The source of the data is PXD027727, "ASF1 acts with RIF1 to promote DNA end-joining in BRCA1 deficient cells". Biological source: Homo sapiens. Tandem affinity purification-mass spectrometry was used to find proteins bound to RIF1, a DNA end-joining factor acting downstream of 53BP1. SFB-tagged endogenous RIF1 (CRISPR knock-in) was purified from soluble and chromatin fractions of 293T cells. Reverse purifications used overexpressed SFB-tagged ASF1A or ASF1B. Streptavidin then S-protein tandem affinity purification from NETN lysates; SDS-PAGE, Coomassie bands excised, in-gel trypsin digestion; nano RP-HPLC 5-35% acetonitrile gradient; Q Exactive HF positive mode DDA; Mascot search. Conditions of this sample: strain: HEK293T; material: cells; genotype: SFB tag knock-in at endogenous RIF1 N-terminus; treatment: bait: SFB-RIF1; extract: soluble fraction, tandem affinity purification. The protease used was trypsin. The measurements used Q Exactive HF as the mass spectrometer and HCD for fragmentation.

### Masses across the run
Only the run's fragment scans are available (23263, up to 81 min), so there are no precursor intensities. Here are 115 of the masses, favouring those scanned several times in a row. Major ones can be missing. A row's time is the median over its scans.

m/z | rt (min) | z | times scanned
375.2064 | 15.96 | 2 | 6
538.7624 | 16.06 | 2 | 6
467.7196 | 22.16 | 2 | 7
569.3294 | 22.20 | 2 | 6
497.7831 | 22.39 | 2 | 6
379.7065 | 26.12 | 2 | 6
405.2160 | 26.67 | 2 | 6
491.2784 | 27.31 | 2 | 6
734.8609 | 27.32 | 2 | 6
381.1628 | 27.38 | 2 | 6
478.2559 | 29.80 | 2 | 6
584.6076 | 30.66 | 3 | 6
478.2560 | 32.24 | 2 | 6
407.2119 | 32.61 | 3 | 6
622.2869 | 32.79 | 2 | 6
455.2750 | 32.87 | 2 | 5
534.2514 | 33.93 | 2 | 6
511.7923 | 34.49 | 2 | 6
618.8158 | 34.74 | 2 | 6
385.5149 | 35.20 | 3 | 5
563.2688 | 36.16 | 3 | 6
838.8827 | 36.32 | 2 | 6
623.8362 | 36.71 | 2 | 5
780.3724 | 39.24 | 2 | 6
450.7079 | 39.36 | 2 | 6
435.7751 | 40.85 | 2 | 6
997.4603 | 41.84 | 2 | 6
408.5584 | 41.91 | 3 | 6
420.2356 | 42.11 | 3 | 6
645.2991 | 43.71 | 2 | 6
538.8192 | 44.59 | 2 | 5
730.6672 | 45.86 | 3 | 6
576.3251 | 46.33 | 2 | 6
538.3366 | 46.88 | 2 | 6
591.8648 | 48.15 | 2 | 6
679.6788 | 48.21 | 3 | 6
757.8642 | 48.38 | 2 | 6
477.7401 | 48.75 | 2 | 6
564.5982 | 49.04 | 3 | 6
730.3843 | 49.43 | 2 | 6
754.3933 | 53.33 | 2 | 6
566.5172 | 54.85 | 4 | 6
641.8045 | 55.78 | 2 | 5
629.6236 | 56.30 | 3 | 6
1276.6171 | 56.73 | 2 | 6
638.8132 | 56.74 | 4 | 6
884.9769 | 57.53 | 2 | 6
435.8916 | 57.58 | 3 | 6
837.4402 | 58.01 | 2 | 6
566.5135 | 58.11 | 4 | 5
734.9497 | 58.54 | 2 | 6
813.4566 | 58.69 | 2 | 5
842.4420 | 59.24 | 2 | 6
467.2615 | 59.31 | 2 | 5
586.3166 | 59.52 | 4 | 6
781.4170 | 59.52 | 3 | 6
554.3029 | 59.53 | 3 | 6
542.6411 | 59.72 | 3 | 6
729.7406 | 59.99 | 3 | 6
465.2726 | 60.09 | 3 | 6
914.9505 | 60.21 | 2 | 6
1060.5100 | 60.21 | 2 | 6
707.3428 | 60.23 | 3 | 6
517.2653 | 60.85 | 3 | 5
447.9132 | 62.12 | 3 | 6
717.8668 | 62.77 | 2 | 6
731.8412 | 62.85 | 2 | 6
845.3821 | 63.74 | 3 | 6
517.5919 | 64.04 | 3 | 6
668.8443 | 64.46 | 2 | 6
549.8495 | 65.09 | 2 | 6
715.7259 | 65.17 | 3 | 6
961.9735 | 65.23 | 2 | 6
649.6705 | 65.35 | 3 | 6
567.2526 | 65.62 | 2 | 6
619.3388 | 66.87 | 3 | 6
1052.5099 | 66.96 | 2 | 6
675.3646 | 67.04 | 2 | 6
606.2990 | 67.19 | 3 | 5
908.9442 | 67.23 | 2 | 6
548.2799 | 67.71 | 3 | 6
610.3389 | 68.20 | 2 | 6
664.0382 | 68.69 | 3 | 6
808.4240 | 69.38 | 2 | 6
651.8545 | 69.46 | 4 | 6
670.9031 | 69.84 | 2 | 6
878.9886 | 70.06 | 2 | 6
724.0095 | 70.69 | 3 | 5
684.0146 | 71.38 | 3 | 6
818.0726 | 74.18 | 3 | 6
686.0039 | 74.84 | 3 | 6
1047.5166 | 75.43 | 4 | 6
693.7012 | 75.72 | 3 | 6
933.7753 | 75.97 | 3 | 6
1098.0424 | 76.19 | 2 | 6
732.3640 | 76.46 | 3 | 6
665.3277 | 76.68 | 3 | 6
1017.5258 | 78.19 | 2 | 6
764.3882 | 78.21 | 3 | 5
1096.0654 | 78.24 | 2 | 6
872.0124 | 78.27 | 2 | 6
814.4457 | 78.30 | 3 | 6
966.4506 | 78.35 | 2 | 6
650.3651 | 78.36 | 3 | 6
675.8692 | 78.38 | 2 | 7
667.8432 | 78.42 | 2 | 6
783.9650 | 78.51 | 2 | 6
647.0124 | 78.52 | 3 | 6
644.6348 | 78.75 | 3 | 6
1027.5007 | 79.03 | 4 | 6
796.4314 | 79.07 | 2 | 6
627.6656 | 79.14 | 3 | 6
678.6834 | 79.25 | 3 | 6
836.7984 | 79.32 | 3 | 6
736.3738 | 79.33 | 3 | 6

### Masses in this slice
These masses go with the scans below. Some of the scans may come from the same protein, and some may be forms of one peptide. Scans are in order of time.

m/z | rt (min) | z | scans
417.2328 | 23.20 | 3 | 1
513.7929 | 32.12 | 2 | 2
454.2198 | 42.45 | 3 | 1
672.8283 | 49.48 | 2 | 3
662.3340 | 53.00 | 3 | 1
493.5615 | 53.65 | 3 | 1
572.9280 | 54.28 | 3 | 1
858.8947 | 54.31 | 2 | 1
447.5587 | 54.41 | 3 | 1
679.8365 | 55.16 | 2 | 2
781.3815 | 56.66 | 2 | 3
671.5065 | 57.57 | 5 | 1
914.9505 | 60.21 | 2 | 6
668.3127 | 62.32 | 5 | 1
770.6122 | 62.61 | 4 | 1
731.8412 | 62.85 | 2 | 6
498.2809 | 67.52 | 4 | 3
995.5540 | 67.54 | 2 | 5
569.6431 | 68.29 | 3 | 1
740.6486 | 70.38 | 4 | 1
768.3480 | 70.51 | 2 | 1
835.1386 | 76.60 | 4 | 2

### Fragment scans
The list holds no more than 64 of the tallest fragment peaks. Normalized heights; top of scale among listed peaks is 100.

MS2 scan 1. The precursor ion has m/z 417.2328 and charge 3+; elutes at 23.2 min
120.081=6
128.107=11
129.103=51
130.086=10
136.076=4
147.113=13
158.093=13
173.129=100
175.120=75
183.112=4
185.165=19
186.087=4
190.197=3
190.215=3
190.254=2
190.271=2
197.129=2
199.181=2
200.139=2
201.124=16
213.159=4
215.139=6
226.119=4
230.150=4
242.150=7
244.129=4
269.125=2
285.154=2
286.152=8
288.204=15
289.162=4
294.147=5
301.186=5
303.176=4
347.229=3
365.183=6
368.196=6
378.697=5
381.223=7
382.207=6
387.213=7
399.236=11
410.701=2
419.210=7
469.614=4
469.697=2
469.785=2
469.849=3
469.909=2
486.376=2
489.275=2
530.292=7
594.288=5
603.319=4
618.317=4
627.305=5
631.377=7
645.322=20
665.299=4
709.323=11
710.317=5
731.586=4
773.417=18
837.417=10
First choice: SILVKDTQAM[Oxidation]K
Conf.: confident, 99%
Protein: Pyruvate carboxylase, mitochondrial (PC, P11498)
Peak labels: 129.103 [y1-H2O] | 130.086 [y1-NH3] | 147.113 [y1] | 173.129 [a2] | 183.112 [b2-H2O] | 201.124 [b2] | 230.150 [y2-CH4SO] | 294.147 [y2] | 301.186 [y3-CH4SO] | 365.183 [y3] | 387.213 [y7-CH4SO^2] | 410.701 [y7-NH3^2] | 419.210 [y7^2] | 530.292 [y5-CH4SO] | 594.288 [y5] | 645.322 [y6-CH4SO] | 709.323 [y6] | 773.417 [y7-CH4SO] | 837.417 [y7]

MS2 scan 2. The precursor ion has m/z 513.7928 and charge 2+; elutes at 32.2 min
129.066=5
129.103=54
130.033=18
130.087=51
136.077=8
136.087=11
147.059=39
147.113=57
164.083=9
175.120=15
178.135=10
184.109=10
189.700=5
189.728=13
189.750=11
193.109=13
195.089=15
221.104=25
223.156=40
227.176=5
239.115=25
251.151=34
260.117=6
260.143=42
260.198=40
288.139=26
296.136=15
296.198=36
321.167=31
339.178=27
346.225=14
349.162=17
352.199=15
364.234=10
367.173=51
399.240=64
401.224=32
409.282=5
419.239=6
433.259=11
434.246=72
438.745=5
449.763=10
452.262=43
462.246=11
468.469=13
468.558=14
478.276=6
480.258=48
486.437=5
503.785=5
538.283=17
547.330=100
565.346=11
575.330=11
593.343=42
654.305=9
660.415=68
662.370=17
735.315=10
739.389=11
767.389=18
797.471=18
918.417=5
First choice: AGTHILC[+71.0371]IK
Conf.: probable, 90%
Protein: Pyruvate carboxylase, mitochondrial (PC, P11498)
Peak labels: 129.066 [b2] | 129.103 [y1-H2O] | 130.087 [y1-NH3] | 147.113 [y1] | 221.104 [int TH-H2O] | 223.156 [int HI-CO] | 227.176 [int IL] | 239.115 [int TH] | 251.151 [int HI] | 260.143 [int LC[+71.0371]-CO] | 260.198 [y2] | 288.139 [int LC[+71.0371]] | 296.136 [int GTH] | 339.178 [a4] | 349.162 [b4-H2O] | 352.199 [int THI] | 364.234 [int HIL] | 367.173 [b4] | 399.240 [y6^2] | 401.224 [int ILC[+71.0371]] | 434.246 [y3] | 449.763 [y7^2] | 452.262 [a5] | 462.246 [b5-H2O] | 478.276 [y8^2] | 480.258 [b5] | 538.283 [int HILC[+71.0371]] | 547.330 [y4] | 565.346 [a6] | 575.330 [b6-H2O] | 593.343 [b6] | 660.415 [y5] | 739.389 [a7] | 767.389 [b7] | 797.471 [y6]

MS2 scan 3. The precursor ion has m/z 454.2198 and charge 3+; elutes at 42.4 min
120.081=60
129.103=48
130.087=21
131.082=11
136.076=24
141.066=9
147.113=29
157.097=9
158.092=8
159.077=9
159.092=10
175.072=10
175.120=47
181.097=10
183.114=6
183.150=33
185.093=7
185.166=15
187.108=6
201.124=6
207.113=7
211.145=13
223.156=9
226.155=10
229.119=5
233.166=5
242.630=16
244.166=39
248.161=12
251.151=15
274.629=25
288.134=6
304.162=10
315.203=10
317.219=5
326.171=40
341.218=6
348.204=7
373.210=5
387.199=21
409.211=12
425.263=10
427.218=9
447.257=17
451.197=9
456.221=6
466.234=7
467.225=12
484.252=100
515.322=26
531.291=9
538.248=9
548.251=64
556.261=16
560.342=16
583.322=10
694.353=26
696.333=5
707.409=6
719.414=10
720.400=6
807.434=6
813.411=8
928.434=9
First choice: GTPLDTEVPM[Oxidation]ER
Conf.: probable, 90%
Protein: Pyruvate carboxylase, mitochondrial (PC, P11498)
Peak labels: 131.082 [a2] | 141.066 [b2-H2O] | 158.092 [y1-NH3] | 159.077 [b2] | 175.120 [y1] | 242.630 [y4-CH4SO^2] | 274.629 [y4^2] | 304.162 [y2] | 326.171 [int PLD] | 387.199 [y3-CH4SO] | 427.218 [int TPLD] | 451.197 [y3] | 466.234 [b5-H2O] | 484.252 [y4-CH4SO] | 548.251 [y4] | 556.261 [int PLDTE] | 583.322 [y5-CH4SO] | 813.411 [y7-CH4SO] | 928.434 [y8-CH4SO]

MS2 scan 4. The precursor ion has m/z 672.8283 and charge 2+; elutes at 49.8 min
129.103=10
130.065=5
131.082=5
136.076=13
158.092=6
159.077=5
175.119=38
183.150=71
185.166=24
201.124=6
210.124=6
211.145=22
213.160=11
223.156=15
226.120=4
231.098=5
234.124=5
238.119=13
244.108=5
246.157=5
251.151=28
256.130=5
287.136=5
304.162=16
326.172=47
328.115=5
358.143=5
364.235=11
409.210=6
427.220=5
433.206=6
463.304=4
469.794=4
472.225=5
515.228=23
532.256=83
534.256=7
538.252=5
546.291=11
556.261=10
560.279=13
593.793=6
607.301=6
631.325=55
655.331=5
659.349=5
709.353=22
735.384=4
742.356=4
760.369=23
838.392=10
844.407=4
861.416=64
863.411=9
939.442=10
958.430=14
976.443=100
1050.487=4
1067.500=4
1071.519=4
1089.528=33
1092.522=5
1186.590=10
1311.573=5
Relative to scan 3, this peptide measures about 16.00 Da lighter. The peaks in common include that scan's b2, y1 and y2. Shifted by that mass: that scan's y4 to 532.256.
First choice: GTPLDTEVPMER
Conf.: confident, 99%
Protein: Pyruvate carboxylase, mitochondrial (PC, P11498)
Peak labels: 131.082 [a2] | 158.092 [y1-NH3] | 159.077 [b2] | 175.119 [y1] | 183.150 [int PL-CO] | 211.145 [int PL] | 231.098 [int TE] | 238.119 [b3-H2O] | 256.130 [b3] | 287.136 [y2-NH3] | 304.162 [y2] | 326.172 [int PLD] | 358.143 [int PME] | 427.220 [int TPLD] | 515.228 [y4-NH3] | 532.256 [y4] | 556.261 [int PLDTE] | 593.793 [y10^2] | 631.325 [y5] | 655.331 [int PLDTEV] | 742.356 [y6-H2O] | 760.369 [y6] | 861.416 [y7] | 958.430 [y8-H2O] | 976.443 [y8] | 1071.519 [y9-H2O] | 1089.528 [y9] | 1186.590 [y10]

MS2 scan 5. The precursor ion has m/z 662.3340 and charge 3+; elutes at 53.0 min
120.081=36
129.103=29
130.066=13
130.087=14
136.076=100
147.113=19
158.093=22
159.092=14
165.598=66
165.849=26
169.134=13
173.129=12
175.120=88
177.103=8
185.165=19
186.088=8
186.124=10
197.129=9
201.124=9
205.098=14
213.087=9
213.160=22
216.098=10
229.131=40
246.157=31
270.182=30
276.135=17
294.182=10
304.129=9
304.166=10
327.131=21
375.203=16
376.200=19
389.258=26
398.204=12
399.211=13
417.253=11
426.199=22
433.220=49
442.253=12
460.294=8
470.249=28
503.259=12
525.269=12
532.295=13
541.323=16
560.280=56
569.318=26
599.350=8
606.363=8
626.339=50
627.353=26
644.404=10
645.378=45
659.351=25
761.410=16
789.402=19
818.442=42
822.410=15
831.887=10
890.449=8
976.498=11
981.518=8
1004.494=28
First choice: RGANAVGYTNYPDNVVFK
Conf.: confident, 99%
Protein: Pyruvate carboxylase, mitochondrial (PC, P11498)
Peak labels: 120.081 [immonium F] | 129.103 [y1-H2O] | 130.087 [y1-NH3] | 136.076 [immonium Y] | 147.113 [y1] | 197.129 [y3^2] | 294.182 [y2] | 327.131 [int PDN] | 399.211 [b4] | 426.199 [int PDNV] | 442.253 [a5] | 470.249 [b5] | 525.269 [int PDNVV] | 541.323 [a6] | 569.318 [b6] | 606.363 [y5] | 626.339 [b7] | 761.410 [a8] | 789.402 [b8] | 818.442 [y7] | 890.449 [b9] | 976.498 [a10] | 1004.494 [b10]

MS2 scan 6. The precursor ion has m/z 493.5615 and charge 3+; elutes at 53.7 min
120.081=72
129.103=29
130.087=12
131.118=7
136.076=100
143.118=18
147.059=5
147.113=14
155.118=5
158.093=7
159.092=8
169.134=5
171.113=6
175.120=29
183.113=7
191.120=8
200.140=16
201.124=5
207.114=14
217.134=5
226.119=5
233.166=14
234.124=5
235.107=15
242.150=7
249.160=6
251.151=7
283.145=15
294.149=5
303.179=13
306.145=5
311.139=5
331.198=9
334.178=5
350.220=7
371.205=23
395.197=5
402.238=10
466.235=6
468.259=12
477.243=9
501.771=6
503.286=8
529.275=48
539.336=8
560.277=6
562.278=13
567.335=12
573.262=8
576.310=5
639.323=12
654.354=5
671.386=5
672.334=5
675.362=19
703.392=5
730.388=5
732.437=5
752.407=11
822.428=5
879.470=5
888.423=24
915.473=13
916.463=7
First choice: GLYAAFDC[+71.0371]TATM[+15.9949]K
Conf.: probable, 90%
Protein: Pyruvate carboxylase, mitochondrial (PC, P11498)
Peak labels: 120.081 [immonium F] | 129.103 [y1-H2O] | 130.087 [y1-NH3] | 136.076 [immonium Y] | 143.118 [a2] | 147.113 [y1] | 171.113 [b2] | 294.149 [y2] | 306.145 [int YAA] | 331.198 [y3-CH4SO] | 334.178 [b3] | 395.197 [y3] | 402.238 [y4-CH4SO] | 466.235 [y4] | 503.286 [y5-CH4SO]

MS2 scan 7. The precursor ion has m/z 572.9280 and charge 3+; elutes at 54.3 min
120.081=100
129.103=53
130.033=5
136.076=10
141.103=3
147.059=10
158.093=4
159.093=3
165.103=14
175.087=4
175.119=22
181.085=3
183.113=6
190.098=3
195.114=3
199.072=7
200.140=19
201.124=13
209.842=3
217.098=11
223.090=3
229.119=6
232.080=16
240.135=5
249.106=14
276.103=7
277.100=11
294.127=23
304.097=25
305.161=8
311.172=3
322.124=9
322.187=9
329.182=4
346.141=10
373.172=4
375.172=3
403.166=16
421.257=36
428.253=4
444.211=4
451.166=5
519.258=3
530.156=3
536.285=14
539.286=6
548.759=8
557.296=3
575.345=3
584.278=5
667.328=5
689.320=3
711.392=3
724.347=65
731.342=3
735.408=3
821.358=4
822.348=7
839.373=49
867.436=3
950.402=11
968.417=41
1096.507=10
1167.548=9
First choice: FC[+71.0371]EVAKEN[+0.9840]GMDVFR
Conf.: probable, 90%
Protein: Pyruvate carboxylase, mitochondrial (PC, P11498)
Peak labels: 120.081 [immonium F] | 158.093 [y1-NH3] | 175.119 [y1] | 200.140 [int AK] | 201.124 [int EV-CO] | 229.119 [int EV] | 276.103 [int C[+71.0371]E-CO] | 294.127 [a2] | 304.097 [int C[+71.0371]E] | 305.161 [y2-NH3] | 311.172 [int AKE-H2O] | 322.124 [b2] | 322.187 [y2] | 329.182 [int AKE] | 373.172 [int KEN[+0.9840]] | 403.166 [int C[+71.0371]EV] | 421.257 [y3] | 428.253 [int EVAK] | 444.211 [int AKEN[+0.9840]] | 451.166 [b3] | 519.258 [y4-NH3] | 536.285 [y4] | 548.759 [y9^2] | 584.278 [y10^2] | 667.328 [y5] | 724.347 [y6] | 821.358 [y7-H2O] | 822.348 [y7-NH3] | 839.373 [y7] | 950.402 [y8-H2O] | 968.417 [y8] | 1096.507 [y9] | 1167.548 [y10]

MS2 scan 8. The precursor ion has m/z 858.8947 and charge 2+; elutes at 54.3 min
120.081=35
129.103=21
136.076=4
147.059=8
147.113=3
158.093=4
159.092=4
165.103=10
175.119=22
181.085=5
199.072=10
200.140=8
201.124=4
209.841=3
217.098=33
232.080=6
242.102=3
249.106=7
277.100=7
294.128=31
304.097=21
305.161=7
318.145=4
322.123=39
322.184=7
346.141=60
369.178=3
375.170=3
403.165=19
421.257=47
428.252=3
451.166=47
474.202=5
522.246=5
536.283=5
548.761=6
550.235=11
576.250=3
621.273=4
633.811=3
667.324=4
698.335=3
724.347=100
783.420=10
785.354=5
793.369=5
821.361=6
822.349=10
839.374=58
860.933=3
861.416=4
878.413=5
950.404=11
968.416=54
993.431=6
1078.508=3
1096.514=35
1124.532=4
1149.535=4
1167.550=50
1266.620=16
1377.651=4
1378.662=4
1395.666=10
The same neutral mass as scan 7, at another charge and at about the same time. The peaks in common include scan 7's y4, y5, y6, y7, y8, y9, y9^2 and y10.
First choice: FC[+71.0371]EVAKEN[+0.9840]GMDVFR
Conf.: probable, 90%
Protein: Pyruvate carboxylase, mitochondrial (PC, P11498)
Peak labels: 120.081 [immonium F] | 158.093 [y1-NH3] | 175.119 [y1] | 200.140 [int AK] | 294.128 [a2] | 304.097 [int C[+71.0371]E] | 305.161 [y2-NH3] | 322.123 [b2] | 403.165 [int C[+71.0371]EV] | 421.257 [y3] | 428.252 [int EVAK] | 451.166 [b3] | 474.202 [int C[+71.0371]EVA] | 536.283 [y4] | 548.761 [y9^2] | 550.235 [b4] | 621.273 [b5] | 633.811 [y11^2] | 667.324 [y5] | 698.335 [y12^2] | 724.347 [y6] | 785.354 [y13^2] | 821.361 [y7-H2O] | 822.349 [y7-NH3] | 839.374 [y7] | 878.413 [b7] | 950.404 [y8-H2O] | 968.416 [y8] | 993.431 [b8] | 1078.508 [y9-H2O] | 1096.514 [y9] | 1149.535 [y10-H2O] | 1167.550 [y10] | 1266.620 [y11] | 1377.651 [y12-H2O] | 1378.662 [y12-H2O isotope] | 1395.666 [y12]

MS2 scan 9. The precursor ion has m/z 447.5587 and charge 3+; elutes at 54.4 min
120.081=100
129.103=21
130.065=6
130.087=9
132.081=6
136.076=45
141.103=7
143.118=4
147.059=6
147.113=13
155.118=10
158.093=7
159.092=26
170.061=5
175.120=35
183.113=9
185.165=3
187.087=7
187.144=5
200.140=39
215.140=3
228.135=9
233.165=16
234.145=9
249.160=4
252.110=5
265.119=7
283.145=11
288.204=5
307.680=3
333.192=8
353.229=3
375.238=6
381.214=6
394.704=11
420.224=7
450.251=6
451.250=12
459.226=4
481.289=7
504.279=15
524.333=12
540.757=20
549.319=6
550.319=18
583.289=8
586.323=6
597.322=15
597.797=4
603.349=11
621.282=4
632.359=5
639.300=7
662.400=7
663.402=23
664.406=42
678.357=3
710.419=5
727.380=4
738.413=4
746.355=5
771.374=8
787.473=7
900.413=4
First choice: FLYEC[+71.0371]PWRR
Conf.: probable, 90%
Protein: Pyruvate carboxylase, mitochondrial (PC, P11498)
Peak labels: 120.081 [immonium F] | 136.076 [immonium Y] | 158.093 [y1-NH3] | 159.092 [immonium W] | 175.120 [y1] | 233.165 [a2] | 307.680 [y4^2] | 394.704 [y5^2] | 459.226 [y6^2] | 540.757 [y7^2] | 597.322 [y4-NH3] | 771.374 [y5-NH3] | 900.413 [y6-NH3]

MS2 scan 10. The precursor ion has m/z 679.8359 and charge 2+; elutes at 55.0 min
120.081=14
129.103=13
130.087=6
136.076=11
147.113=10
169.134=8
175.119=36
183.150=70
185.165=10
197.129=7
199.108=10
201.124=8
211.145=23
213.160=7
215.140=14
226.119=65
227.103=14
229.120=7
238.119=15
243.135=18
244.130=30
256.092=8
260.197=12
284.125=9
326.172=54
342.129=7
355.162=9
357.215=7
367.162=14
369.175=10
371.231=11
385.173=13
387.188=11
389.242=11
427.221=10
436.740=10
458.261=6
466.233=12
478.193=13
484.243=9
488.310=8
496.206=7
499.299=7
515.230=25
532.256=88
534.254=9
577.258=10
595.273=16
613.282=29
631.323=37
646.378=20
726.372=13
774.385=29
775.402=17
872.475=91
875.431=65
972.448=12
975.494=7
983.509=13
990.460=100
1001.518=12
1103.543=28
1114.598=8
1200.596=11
Against scan 4, this peptide measures about 14.02 Da heavier. Recurring here: that scan's y1, y4 and y5. Shifted by that mass: that scan's y6 to 774.385, y7 to 875.431, y8 to 990.460, y9 to 1103.543, y10 to 1200.596.
First choice: GTPLDTE[Methyl]VPMER
Conf.: probable, 90%
Protein: Pyruvate carboxylase, mitochondrial (PC, P11498)
Peak labels: 175.119 [y1] | 238.119 [b3-H2O] | 326.172 [int PLD] | 427.221 [int TPLD] | 466.233 [b5-H2O] | 484.243 [b5] | 515.230 [y4-NH3] | 532.256 [y4] | 631.323 [y5] | 774.385 [y6] | 875.431 [y7] | 972.448 [y8-H2O] | 990.460 [y8] | 1103.543 [y9] | 1200.596 [y10]

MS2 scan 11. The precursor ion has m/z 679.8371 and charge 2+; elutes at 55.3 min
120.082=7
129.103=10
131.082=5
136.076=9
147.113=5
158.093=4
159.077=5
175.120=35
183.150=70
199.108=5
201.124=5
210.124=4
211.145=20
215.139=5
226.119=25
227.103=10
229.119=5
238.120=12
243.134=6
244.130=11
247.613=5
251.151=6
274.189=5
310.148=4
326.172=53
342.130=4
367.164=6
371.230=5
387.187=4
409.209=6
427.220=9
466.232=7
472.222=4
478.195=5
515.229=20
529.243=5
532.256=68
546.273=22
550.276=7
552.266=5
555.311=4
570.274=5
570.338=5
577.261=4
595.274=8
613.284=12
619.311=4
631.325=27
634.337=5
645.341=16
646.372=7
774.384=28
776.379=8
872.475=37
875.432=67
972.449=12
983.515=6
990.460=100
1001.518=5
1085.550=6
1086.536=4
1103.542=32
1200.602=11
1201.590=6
The same precursor as scan 10 and at about the same time. The peaks in common include scan 10's y1, y4, y5, y6, y7, y8, y9 and y10.
First choice: GTPLDTE[Methyl]VPMER
Conf.: likely, 75%
Other contenders: GTPLDTEVPME[Methyl]R (unlikely, 15%)
Protein: Pyruvate carboxylase, mitochondrial (PC, P11498)
Peak labels (first sequence): 131.082 [a2] | 158.093 [y1-NH3] | 159.077 [b2] | 175.120 [y1] | 183.150 [int PL-CO] | 199.108 [int TP] | 201.124 [int LD-CO] | 211.145 [int PL] | 215.139 [int E[Methyl]V-CO] | 229.119 [int LD] | 238.120 [b3-H2O] | 243.134 [int E[Methyl]V] | 326.172 [int PLD] | 427.220 [int TPLD] | 466.232 [b5-H2O] | 515.229 [y4-NH3] | 532.256 [y4] | 631.325 [y5] | 774.384 [y6] | 875.432 [y7] | 972.449 [y8-H2O] | 990.460 [y8] | 1103.542 [y9] | 1200.602 [y10]

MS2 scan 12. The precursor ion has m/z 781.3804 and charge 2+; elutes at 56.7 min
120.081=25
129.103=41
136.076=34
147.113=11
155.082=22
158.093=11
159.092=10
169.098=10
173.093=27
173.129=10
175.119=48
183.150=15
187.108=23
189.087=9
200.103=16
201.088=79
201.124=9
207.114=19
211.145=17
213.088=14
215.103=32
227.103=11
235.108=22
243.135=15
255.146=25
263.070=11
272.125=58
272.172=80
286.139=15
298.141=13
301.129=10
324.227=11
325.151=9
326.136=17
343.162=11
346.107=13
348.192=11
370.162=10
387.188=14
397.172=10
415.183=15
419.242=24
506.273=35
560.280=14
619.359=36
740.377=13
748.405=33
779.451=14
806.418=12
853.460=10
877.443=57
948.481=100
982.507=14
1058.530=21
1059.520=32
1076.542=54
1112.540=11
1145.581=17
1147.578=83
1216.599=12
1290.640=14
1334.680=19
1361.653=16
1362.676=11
First choice: AEAE[Methyl]AQAEELSFPR
Conf.: probable, 90%
Protein: Pyruvate carboxylase, mitochondrial (PC, P11498)
Peak labels: 120.081 [immonium F] | 158.093 [y1-NH3] | 173.093 [a2] | 173.129 [int LS-CO] | 175.119 [y1] | 187.108 [int AE[Methyl]-CO] | 200.103 [int AQ] | 201.088 [b2] | 201.124 [int LS] | 207.114 [int SF-CO] | 215.103 [int AE[Methyl]] | 235.108 [int SF] | 243.135 [int EL] | 255.146 [y2-NH3] | 272.125 [b3] | 272.172 [y2] | 286.139 [int AE[Methyl]A] | 325.151 [int E[Methyl]AQ-H2O] | 343.162 [int E[Methyl]AQ] | 348.192 [int LSF] | 387.188 [a4] | 397.172 [b4-H2O] | 415.183 [b4] | 419.242 [y3] | 506.273 [y4] | 619.359 [y5] | 748.405 [y6] | 877.443 [y7] | 948.481 [y8] | 1058.530 [y9-H2O] | 1059.520 [y9-NH3] | 1076.542 [y9] | 1147.578 [y10] | 1290.640 [y11]

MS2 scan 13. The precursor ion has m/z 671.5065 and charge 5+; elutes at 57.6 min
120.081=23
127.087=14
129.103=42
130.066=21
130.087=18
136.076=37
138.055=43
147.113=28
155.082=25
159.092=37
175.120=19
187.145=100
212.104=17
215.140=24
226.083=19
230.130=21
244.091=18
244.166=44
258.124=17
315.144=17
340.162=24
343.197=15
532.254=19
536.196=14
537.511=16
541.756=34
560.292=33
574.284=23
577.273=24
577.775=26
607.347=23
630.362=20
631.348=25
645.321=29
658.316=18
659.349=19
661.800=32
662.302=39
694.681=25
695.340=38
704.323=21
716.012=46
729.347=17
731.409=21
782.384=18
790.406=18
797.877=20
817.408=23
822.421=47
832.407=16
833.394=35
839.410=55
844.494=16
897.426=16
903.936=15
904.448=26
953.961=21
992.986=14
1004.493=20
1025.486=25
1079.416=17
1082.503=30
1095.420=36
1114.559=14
First choice: SGNSDVYENEIPGGQYTNLHFQAHSM[Oxidation]GLGSK
Conf.: possible, 60%
Other contenders: none of these (possible, 40%)
Protein: Pyruvate carboxylase, mitochondrial (PC, P11498), if the peptide is right
Peak labels: 120.081 [immonium F] | 129.103 [y1-H2O] | 130.087 [y1-NH3] | 136.076 [immonium Y] | 147.113 [y1] | 658.316 [y12^2] | 695.340 [y7] | 716.012 [y20^3] | 832.407 [y8] | 903.936 [y16^2] | 1095.420 [b10]

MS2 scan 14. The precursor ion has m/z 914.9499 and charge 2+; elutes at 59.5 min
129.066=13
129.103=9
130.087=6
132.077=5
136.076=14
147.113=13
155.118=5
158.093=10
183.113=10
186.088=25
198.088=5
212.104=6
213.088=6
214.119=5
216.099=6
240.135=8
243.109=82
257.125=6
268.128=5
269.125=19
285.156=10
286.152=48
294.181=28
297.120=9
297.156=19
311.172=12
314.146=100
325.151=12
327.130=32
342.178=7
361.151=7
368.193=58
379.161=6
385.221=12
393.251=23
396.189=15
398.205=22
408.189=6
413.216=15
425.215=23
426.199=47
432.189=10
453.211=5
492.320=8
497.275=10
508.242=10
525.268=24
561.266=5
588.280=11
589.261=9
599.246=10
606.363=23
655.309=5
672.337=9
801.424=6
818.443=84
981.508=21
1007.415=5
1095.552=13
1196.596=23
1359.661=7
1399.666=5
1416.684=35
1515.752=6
Compared with scan 5, this peptide measures about 156.09 Da lighter. The peaks in common include that scan's y1, y2, y5 and y7. Moved by the same mass: scan 5's b4 to 243.109 (b3 here), b5 to 314.146 (b4 here), b6 to 413.216 (b5 here).
First choice: GANAVGYTNYPDNVVFK
Conf.: confident, 99%
Protein: Pyruvate carboxylase, mitochondrial (PC, P11498)
Peak labels: 129.066 [b2] | 129.103 [y1-H2O] | 130.087 [y1-NH3] | 136.076 [immonium Y] | 147.113 [y1] | 158.093 [int AN-CO] | 186.088 [int AN] | 198.088 [int TN-H2O] | 213.088 [int PD] | 214.119 [int NV] | 216.099 [int TN] | 243.109 [b3] | 257.125 [int ANA] | 285.156 [int NAV] | 286.152 [a4] | 294.181 [y2] | 297.120 [b4-NH3] | 314.146 [b4] | 327.130 [int PDN] | 342.178 [int NAVG] | 361.151 [int YTN-H2O] | 379.161 [int YTN] | 385.221 [a5] | 393.251 [y3] | 396.189 [b5-NH3] | 413.216 [b5] | 426.199 [int PDNV] | 453.211 [b6-NH3] | 492.320 [y4] | 525.268 [int PDNVV] | 606.363 [y5] | 672.337 [int PDNVVF] | 801.424 [y7-NH3] | 818.443 [y7] | 981.508 [y8] | 1095.552 [y9] | 1196.596 [y10] | 1359.661 [y11] | 1399.666 [y12-NH3] | 1416.684 [y12] | 1515.752 [y13]

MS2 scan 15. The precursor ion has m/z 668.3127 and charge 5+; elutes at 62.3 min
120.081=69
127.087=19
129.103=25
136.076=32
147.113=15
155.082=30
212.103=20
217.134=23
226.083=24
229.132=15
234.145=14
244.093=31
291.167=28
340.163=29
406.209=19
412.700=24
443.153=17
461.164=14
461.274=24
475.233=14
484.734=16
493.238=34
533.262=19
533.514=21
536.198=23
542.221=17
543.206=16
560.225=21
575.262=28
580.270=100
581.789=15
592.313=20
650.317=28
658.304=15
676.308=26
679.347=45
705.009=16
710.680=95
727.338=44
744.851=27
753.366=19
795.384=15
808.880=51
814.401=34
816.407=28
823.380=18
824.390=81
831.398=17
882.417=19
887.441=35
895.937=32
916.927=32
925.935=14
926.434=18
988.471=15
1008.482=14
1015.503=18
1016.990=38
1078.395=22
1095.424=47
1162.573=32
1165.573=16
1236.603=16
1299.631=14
First choice: SGNSDVYENEIPGGQYTNLHFQAHSMGLGSK
Conf.: confident, 99%
Protein: Pyruvate carboxylase, mitochondrial (PC, P11498)
Peak labels: 120.081 [immonium F] | 127.087 [int PG-CO] | 129.103 [y1-H2O] | 136.076 [immonium Y] | 147.113 [y1] | 155.082 [int PG] | 212.103 [int PGG] | 226.083 [int EN-H2O] | 234.145 [y2] | 244.093 [int EN] | 291.167 [y3] | 340.163 [int PGGQ] | 443.153 [b5-H2O] | 461.164 [b5] | 461.274 [y5] | 536.198 [int YENE] | 542.221 [b6-H2O] | 543.206 [b6-NH3] | 581.789 [y11^2] | 592.313 [y6] | 650.317 [y12^2] | 679.347 [y7] | 710.680 [y20^3] | 814.401 [y15^2] | 816.407 [y8] | 887.441 [y9] | 895.937 [y16^2] | 988.471 [y18^2] | 1008.482 [y19-NH3^2] | 1015.503 [y10] | 1016.990 [y19^2] | 1078.395 [b10-NH3] | 1095.424 [b10] | 1162.573 [y11] | 1299.631 [y12]

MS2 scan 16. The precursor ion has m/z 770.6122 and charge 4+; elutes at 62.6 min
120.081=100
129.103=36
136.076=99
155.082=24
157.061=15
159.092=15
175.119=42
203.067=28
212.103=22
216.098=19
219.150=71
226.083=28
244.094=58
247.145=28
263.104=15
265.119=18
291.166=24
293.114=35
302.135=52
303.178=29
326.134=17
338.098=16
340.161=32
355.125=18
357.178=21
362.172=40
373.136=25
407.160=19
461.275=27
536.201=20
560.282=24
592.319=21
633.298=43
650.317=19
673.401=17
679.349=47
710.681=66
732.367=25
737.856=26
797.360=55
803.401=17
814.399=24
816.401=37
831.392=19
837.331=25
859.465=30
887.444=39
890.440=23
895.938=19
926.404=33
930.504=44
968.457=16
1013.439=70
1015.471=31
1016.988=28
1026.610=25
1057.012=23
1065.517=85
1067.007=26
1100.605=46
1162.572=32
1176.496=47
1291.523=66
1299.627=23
Relative to scan 15, the neutral mass is about 258.11 Da lighter. Shared peaks include scan 15's y9, y11, y12, y12^2, y15^2, y16^2, y19^2 and y20^3. Shifted by that mass: scan 15's b10 to 837.331 (b7 here).
First choice: SDVYENEIPGGQYTNLHFQAHSMGLGSK
Conf.: confident, 99%
Protein: Pyruvate carboxylase, mitochondrial (PC, P11498)
Peak labels: 120.081 [immonium F] | 129.103 [y1-H2O] | 136.076 [immonium Y] | 203.067 [b2] | 212.103 [int PGG] | 291.166 [y3] | 302.135 [b3] | 340.161 [int PGGQ] | 355.125 [int ENE-H2O] | 357.178 [int NEI] | 373.136 [int ENE] | 407.160 [int YEN] | 461.275 [y5] | 536.201 [int YENE] | 592.319 [y6] | 650.317 [y12^2] | 679.349 [y7] | 710.681 [y20^3] | 814.399 [y15^2] | 816.401 [y8] | 837.331 [b7] | 887.444 [y9] | 895.938 [y16^2] | 1016.988 [y19^2] | 1057.012 [y20-NH3^2] | 1065.517 [y20^2] | 1162.572 [y11] | 1299.627 [y12]

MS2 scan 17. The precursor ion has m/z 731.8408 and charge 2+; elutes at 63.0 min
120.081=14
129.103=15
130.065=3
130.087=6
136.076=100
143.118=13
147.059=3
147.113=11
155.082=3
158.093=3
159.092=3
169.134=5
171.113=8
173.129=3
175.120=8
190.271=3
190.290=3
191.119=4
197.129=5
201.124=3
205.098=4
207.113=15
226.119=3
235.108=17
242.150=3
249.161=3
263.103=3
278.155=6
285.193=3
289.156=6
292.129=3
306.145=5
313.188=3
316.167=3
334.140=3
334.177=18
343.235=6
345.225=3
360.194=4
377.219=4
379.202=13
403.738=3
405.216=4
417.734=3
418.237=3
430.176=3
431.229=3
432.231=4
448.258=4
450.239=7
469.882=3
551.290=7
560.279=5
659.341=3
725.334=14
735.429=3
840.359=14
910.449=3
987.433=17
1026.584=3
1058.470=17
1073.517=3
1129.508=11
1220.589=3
Relative to scan 6, this peptide measures about 16.00 Da lighter. The peaks in common include that scan's b2, b3 and y1. Moved by the same mass: scan 6's y2 to 278.155, y3 to 379.202, y4 to 450.239.
First choice: GLYAAFDC[+71.0371]TATMK
Conf.: probable, 90%
Protein: Pyruvate carboxylase, mitochondrial (PC, P11498)
Peak labels: 120.081 [immonium F] | 129.103 [y1-H2O] | 130.087 [y1-NH3] | 136.076 [immonium Y] | 143.118 [a2] | 147.113 [y1] | 171.113 [b2] | 207.113 [int YA-CO] | 235.108 [int YA] | 263.103 [int FD] | 278.155 [y2] | 306.145 [int YAA] | 316.167 [b3-H2O] | 334.140 [int AFD] | 334.177 [b3] | 377.219 [a4] | 379.202 [y3] | 405.216 [b4] | 432.231 [y4-H2O] | 450.239 [y4] | 551.290 [y5] | 725.334 [y6] | 840.359 [y7] | 987.433 [y8] | 1058.470 [y9] | 1129.508 [y10]

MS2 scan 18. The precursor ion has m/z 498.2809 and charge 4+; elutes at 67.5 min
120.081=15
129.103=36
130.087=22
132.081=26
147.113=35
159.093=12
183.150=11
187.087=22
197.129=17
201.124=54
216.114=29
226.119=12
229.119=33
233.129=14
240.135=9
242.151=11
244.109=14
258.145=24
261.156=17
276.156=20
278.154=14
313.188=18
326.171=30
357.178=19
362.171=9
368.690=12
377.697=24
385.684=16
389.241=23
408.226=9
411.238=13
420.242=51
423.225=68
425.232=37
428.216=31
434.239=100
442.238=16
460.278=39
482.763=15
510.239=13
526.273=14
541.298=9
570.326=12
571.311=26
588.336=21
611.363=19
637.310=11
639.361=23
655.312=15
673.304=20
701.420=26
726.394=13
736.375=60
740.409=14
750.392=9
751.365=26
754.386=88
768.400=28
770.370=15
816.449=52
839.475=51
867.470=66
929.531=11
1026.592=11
First choice: VEGRPGASLPPLDLQALEK
Conf.: confident, 99%
Protein: Pyruvate carboxylase, mitochondrial (PC, P11498)
Peak labels: 129.103 [y1-H2O] | 130.087 [y1-NH3] | 147.113 [y1] | 201.124 [a2] | 226.119 [int PGA] | 229.119 [b2] | 242.151 [int LQ] | 258.145 [a3] | 276.156 [y2] | 313.188 [int LQA] | 326.171 [int PLD] | 357.178 [int DLQ] | 368.690 [b8-H2O^2] | 377.697 [b8^2] | 389.241 [y3] | 423.225 [int PPLD] | 425.232 [b9-H2O^2] | 428.216 [int DLQA] | 434.239 [b9^2] | 442.238 [b4] | 460.278 [y4] | 482.763 [b10^2] | 570.326 [y5-H2O] | 571.311 [y5-NH3] | 588.336 [y5] | 701.420 [y6] | 726.394 [a8] | 736.375 [b8-H2O] | 754.386 [b8] | 816.449 [y7] | 839.475 [a9] | 867.470 [b9] | 929.531 [y8] | 1026.592 [y9]

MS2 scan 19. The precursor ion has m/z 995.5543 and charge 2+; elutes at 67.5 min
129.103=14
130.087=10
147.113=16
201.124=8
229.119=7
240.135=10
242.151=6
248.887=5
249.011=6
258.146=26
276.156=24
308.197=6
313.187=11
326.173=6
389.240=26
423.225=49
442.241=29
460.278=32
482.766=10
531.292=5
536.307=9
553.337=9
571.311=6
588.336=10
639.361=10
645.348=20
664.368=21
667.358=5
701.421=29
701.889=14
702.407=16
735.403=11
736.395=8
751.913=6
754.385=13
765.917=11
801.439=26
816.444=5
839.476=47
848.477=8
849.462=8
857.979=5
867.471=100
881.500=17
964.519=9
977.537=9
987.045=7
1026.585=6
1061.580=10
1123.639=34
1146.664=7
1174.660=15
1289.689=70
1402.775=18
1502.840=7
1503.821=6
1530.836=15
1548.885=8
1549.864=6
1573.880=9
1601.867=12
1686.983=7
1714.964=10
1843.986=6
The same neutral mass as scan 18, at another charge and at about the same time. Recurring here: scan 18's y1, y2, y3, y4, y5, y6, y7 and y9.
First choice: VEGRPGASLPPLDLQALEK
Conf.: confident, 99%
Protein: Pyruvate carboxylase, mitochondrial (PC, P11498)
Peak labels: 129.103 [y1-H2O] | 130.087 [y1-NH3] | 147.113 [y1] | 201.124 [a2] | 229.119 [b2] | 242.151 [int LQ] | 258.146 [a3] | 276.156 [y2] | 308.197 [int LPP] | 313.187 [int LQA] | 326.173 [int PLD] | 389.240 [y3] | 423.225 [int PPLD] | 442.241 [b4] | 460.278 [y4] | 482.766 [b10^2] | 531.292 [b11^2] | 536.307 [int PPLDL] | 571.311 [y5-NH3] | 588.336 [y5] | 639.361 [a7] | 645.348 [b13^2] | 664.368 [int PPLDLQ] | 667.358 [b7] | 701.421 [y6] | 701.889 [b14^2] | 754.385 [b8] | 765.917 [b15^2] | 801.439 [b16^2] | 816.444 [y7] | 839.476 [a9] | 849.462 [b9-H2O] | 857.979 [b17^2] | 867.471 [b9] | 881.500 [y17^2] | 964.519 [b10] | 987.045 [prec-NH3^2] | 1026.585 [y9] | 1061.580 [b11] | 1123.639 [y10] | 1146.664 [a12] | 1174.660 [b12] | 1289.689 [b13] | 1402.775 [b14] | 1502.840 [a15] | 1530.836 [b15] | 1573.880 [a16] | 1601.867 [b16] | 1714.964 [b17] | 1843.986 [b18]

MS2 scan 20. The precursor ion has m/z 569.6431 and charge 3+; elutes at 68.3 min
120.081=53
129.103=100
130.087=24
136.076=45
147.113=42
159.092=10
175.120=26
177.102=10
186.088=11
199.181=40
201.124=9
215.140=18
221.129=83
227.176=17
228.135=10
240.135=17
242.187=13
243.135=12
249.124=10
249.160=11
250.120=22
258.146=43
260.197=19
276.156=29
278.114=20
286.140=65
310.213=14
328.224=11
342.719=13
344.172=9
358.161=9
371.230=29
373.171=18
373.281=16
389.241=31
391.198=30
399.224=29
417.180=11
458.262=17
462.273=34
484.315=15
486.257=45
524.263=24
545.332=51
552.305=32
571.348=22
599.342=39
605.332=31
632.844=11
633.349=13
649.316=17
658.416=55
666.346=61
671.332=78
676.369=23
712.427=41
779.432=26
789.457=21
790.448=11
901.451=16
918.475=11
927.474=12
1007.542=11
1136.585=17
First choice: KAYVE[Methyl]ANQMLGDLIK
Conf.: probable, 90%
Protein: Pyruvate carboxylase, mitochondrial (PC, P11498)
Peak labels: 129.103 [y1-H2O] | 130.087 [y1-NH3] | 136.076 [immonium Y] | 147.113 [y1] | 242.187 [y2-H2O] | 260.197 [y2] | 286.140 [int LGD] | 373.281 [y3] | 399.224 [int LGDL] | 417.180 [int MLGD] | 462.273 [b4] | 545.332 [y5] | 605.332 [b5] | 658.416 [y6] | 676.369 [b6] | 789.457 [y7] | 901.451 [b8-NH3] | 918.475 [b8]

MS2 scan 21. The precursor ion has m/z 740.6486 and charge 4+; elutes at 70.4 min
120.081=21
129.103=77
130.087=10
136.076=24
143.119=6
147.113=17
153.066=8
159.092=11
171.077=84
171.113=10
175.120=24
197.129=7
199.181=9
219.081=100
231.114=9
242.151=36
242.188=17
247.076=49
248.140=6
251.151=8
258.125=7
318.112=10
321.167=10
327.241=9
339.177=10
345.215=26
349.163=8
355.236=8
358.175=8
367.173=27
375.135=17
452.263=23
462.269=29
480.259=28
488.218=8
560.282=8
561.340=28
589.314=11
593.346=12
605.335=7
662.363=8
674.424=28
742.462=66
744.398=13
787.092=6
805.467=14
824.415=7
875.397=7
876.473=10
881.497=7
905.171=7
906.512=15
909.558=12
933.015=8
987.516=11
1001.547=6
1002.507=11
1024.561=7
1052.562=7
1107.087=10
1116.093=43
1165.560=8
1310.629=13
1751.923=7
Relative to scan 2, this peptide measures about 1932.99 Da heavier. Shared peaks include scan 2's b4, b5 and b6.
First choice: AGTHILCIKDM[+15.9949]AGLLKPTACTMLVSSLR
Conf.: probable, 85%
Other contenders: none of these (unlikely, 15%)
Protein: Pyruvate carboxylase, mitochondrial (PC, P11498)
Peak labels: 175.120 [y1] | 242.151 [int AGL] | 339.177 [a4] | 349.163 [b4-H2O] | 355.236 [int AGLL] | 367.173 [b4] | 452.263 [a5] | 462.269 [y4] | 480.259 [b5] | 561.340 [y5] | 593.346 [b6] | 674.424 [y6] | 805.467 [y7] | 906.512 [y8] | 1024.561 [a10] | 1052.562 [b10] | 1310.629 [b13-NH3]

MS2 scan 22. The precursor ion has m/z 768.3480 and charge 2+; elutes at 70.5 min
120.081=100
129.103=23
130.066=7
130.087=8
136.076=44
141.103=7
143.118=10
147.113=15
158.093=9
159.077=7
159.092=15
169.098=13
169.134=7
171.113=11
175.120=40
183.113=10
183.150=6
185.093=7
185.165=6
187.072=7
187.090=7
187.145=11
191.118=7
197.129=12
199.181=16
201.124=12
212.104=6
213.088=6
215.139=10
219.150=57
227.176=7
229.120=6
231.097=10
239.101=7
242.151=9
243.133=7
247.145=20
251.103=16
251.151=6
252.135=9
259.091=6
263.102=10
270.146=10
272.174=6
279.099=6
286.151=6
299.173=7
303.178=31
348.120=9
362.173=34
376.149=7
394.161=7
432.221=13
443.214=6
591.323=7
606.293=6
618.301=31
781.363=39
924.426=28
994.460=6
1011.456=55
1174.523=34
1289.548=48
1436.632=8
First choice: VFDYSE[Methyl]YWEGAR
Conf.: probable, 90%
Protein: Pyruvate carboxylase, mitochondrial (PC, P11498)
Peak labels: 120.081 [immonium F] | 136.076 [immonium Y] | 158.093 [y1-NH3] | 159.077 [int EG-CO] | 159.092 [immonium W] | 175.120 [y1] | 187.072 [int EG] | 213.088 [int SE[Methyl]-H2O] | 219.150 [a2] | 231.097 [int SE[Methyl]] | 247.145 [b2] | 251.103 [int YS] | 263.102 [int FD] | 279.099 [int DY] | 286.151 [y3-NH3] | 303.178 [y3] | 362.173 [b3] | 376.149 [int YSE[Methyl]-H2O] | 394.161 [int YSE[Methyl]] | 432.221 [y4] | 618.301 [y5] | 781.363 [y6] | 924.426 [y7] | 1011.456 [y8] | 1174.523 [y9] | 1289.548 [y10]

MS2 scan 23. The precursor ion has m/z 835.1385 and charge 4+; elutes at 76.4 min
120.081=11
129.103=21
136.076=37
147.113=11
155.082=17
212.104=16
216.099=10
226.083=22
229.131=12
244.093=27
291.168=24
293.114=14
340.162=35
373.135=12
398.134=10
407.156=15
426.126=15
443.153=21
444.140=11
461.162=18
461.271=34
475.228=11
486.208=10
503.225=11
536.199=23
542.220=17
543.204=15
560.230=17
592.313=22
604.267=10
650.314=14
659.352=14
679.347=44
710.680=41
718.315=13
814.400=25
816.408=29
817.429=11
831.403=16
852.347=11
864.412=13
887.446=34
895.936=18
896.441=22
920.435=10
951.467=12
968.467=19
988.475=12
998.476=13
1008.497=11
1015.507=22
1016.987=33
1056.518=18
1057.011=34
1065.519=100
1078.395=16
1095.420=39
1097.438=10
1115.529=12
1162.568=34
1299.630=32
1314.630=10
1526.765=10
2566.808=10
The same neutral mass as scan 15, at another charge, but 14 min later. Recurring here: that scan's y11, y12, y12^2, y15^2, y16^2, y18^2, y19^2 and y20^3.
First choice: SGNSDVYENEIPGGQYTNLHFQAHSMGLGSK
Conf.: confident, 99%
Protein: Pyruvate carboxylase, mitochondrial (PC, P11498)
Peak labels: 120.081 [immonium F] | 129.103 [y1-H2O] | 136.076 [immonium Y] | 147.113 [y1] | 155.082 [int PG] | 212.104 [int PGG] | 216.099 [int TN] | 226.083 [int EN-H2O] | 244.093 [int EN] | 291.168 [y3] | 293.114 [int YE] | 340.162 [int PGGQ] | 373.135 [int ENE] | 407.156 [int YEN] | 443.153 [b5-H2O] | 444.140 [b5-NH3] | 461.162 [b5] | 461.271 [y5] | 503.225 [int PGGQY] | 536.199 [int YENE] | 542.220 [b6-H2O] | 543.204 [b6-NH3] | 560.230 [b6] | 592.313 [y6] | 650.314 [y12^2] | 679.347 [y7] | 710.680 [y20^3] | 814.400 [y15^2] | 816.408 [y8] | 852.347 [b8] | 887.446 [y9] | 895.936 [y16^2] | 896.441 [y16^2 isotope] | 951.467 [y17-NH3^2] | 988.475 [y18^2] | 998.476 [y10-NH3] | 1015.507 [y10] | 1016.987 [y19^2] | 1056.518 [y20-H2O^2] | 1057.011 [y20-NH3^2] | 1065.519 [y20^2] | 1078.395 [b10-NH3] | 1095.420 [b10] | 1162.568 [y11] | 1299.630 [y12] | 1526.765 [y14]

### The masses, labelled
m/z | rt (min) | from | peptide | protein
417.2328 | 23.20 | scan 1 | SILVKDTQAM[Oxidation]K | PC
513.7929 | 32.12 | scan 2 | AGTHILC[+71.0371]IK | PC
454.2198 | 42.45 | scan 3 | GTPLDTEVPM[Oxidation]ER | PC
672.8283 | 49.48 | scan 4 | GTPLDTEVPMER | PC
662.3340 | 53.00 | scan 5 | RGANAVGYTNYPDNVVFK | PC
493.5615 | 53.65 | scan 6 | GLYAAFDC[+71.0371]TATM[+15.9949]K | PC
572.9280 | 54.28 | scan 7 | FC[+71.0371]EVAKEN[+0.9840]GMDVFR | PC
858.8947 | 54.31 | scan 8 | FC[+71.0371]EVAKEN[+0.9840]GMDVFR | PC
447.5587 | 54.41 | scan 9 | FLYEC[+71.0371]PWRR | PC
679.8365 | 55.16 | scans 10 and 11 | GTPLDTE[Methyl]VPMER | PC
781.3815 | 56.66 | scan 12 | AEAE[Methyl]AQAEELSFPR | PC
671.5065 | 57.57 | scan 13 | SGNSDVYENEIPGGQYTNLHFQAHSM[Oxidation]GLGSK (uncertain) | PC, if the peptide is right
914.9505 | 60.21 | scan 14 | GANAVGYTNYPDNVVFK | PC
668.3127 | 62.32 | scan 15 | SGNSDVYENEIPGGQYTNLHFQAHSMGLGSK | PC
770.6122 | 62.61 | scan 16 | SDVYENEIPGGQYTNLHFQAHSMGLGSK | PC
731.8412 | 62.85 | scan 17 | GLYAAFDC[+71.0371]TATMK | PC
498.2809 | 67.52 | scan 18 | VEGRPGASLPPLDLQALEK | PC
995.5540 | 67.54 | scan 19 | VEGRPGASLPPLDLQALEK | PC
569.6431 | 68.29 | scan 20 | KAYVE[Methyl]ANQMLGDLIK | PC
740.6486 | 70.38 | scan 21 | AGTHILCIKDM[+15.9949]AGLLKPTACTMLVSSLR | PC
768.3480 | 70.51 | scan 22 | VFDYSE[Methyl]YWEGAR | PC
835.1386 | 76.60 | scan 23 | SGNSDVYENEIPGGQYTNLHFQAHSMGLGSK | PC

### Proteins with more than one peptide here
- Scans 1, 2, 3, 4, 5, 6, 7, 8, 9, 10, 11, 12, 14, 15, 16, 17, 18, 19, 20, 21, 22 and 23: 15 peptides of Pyruvate carboxylase, mitochondrial (PC, P11498). These scans cover residues 618-626, 644-675, 733-760, 819-886, 892-906, 929-942, 974-992 and 1086-1096 of its 1178 residues. Scan 13 may belong here too.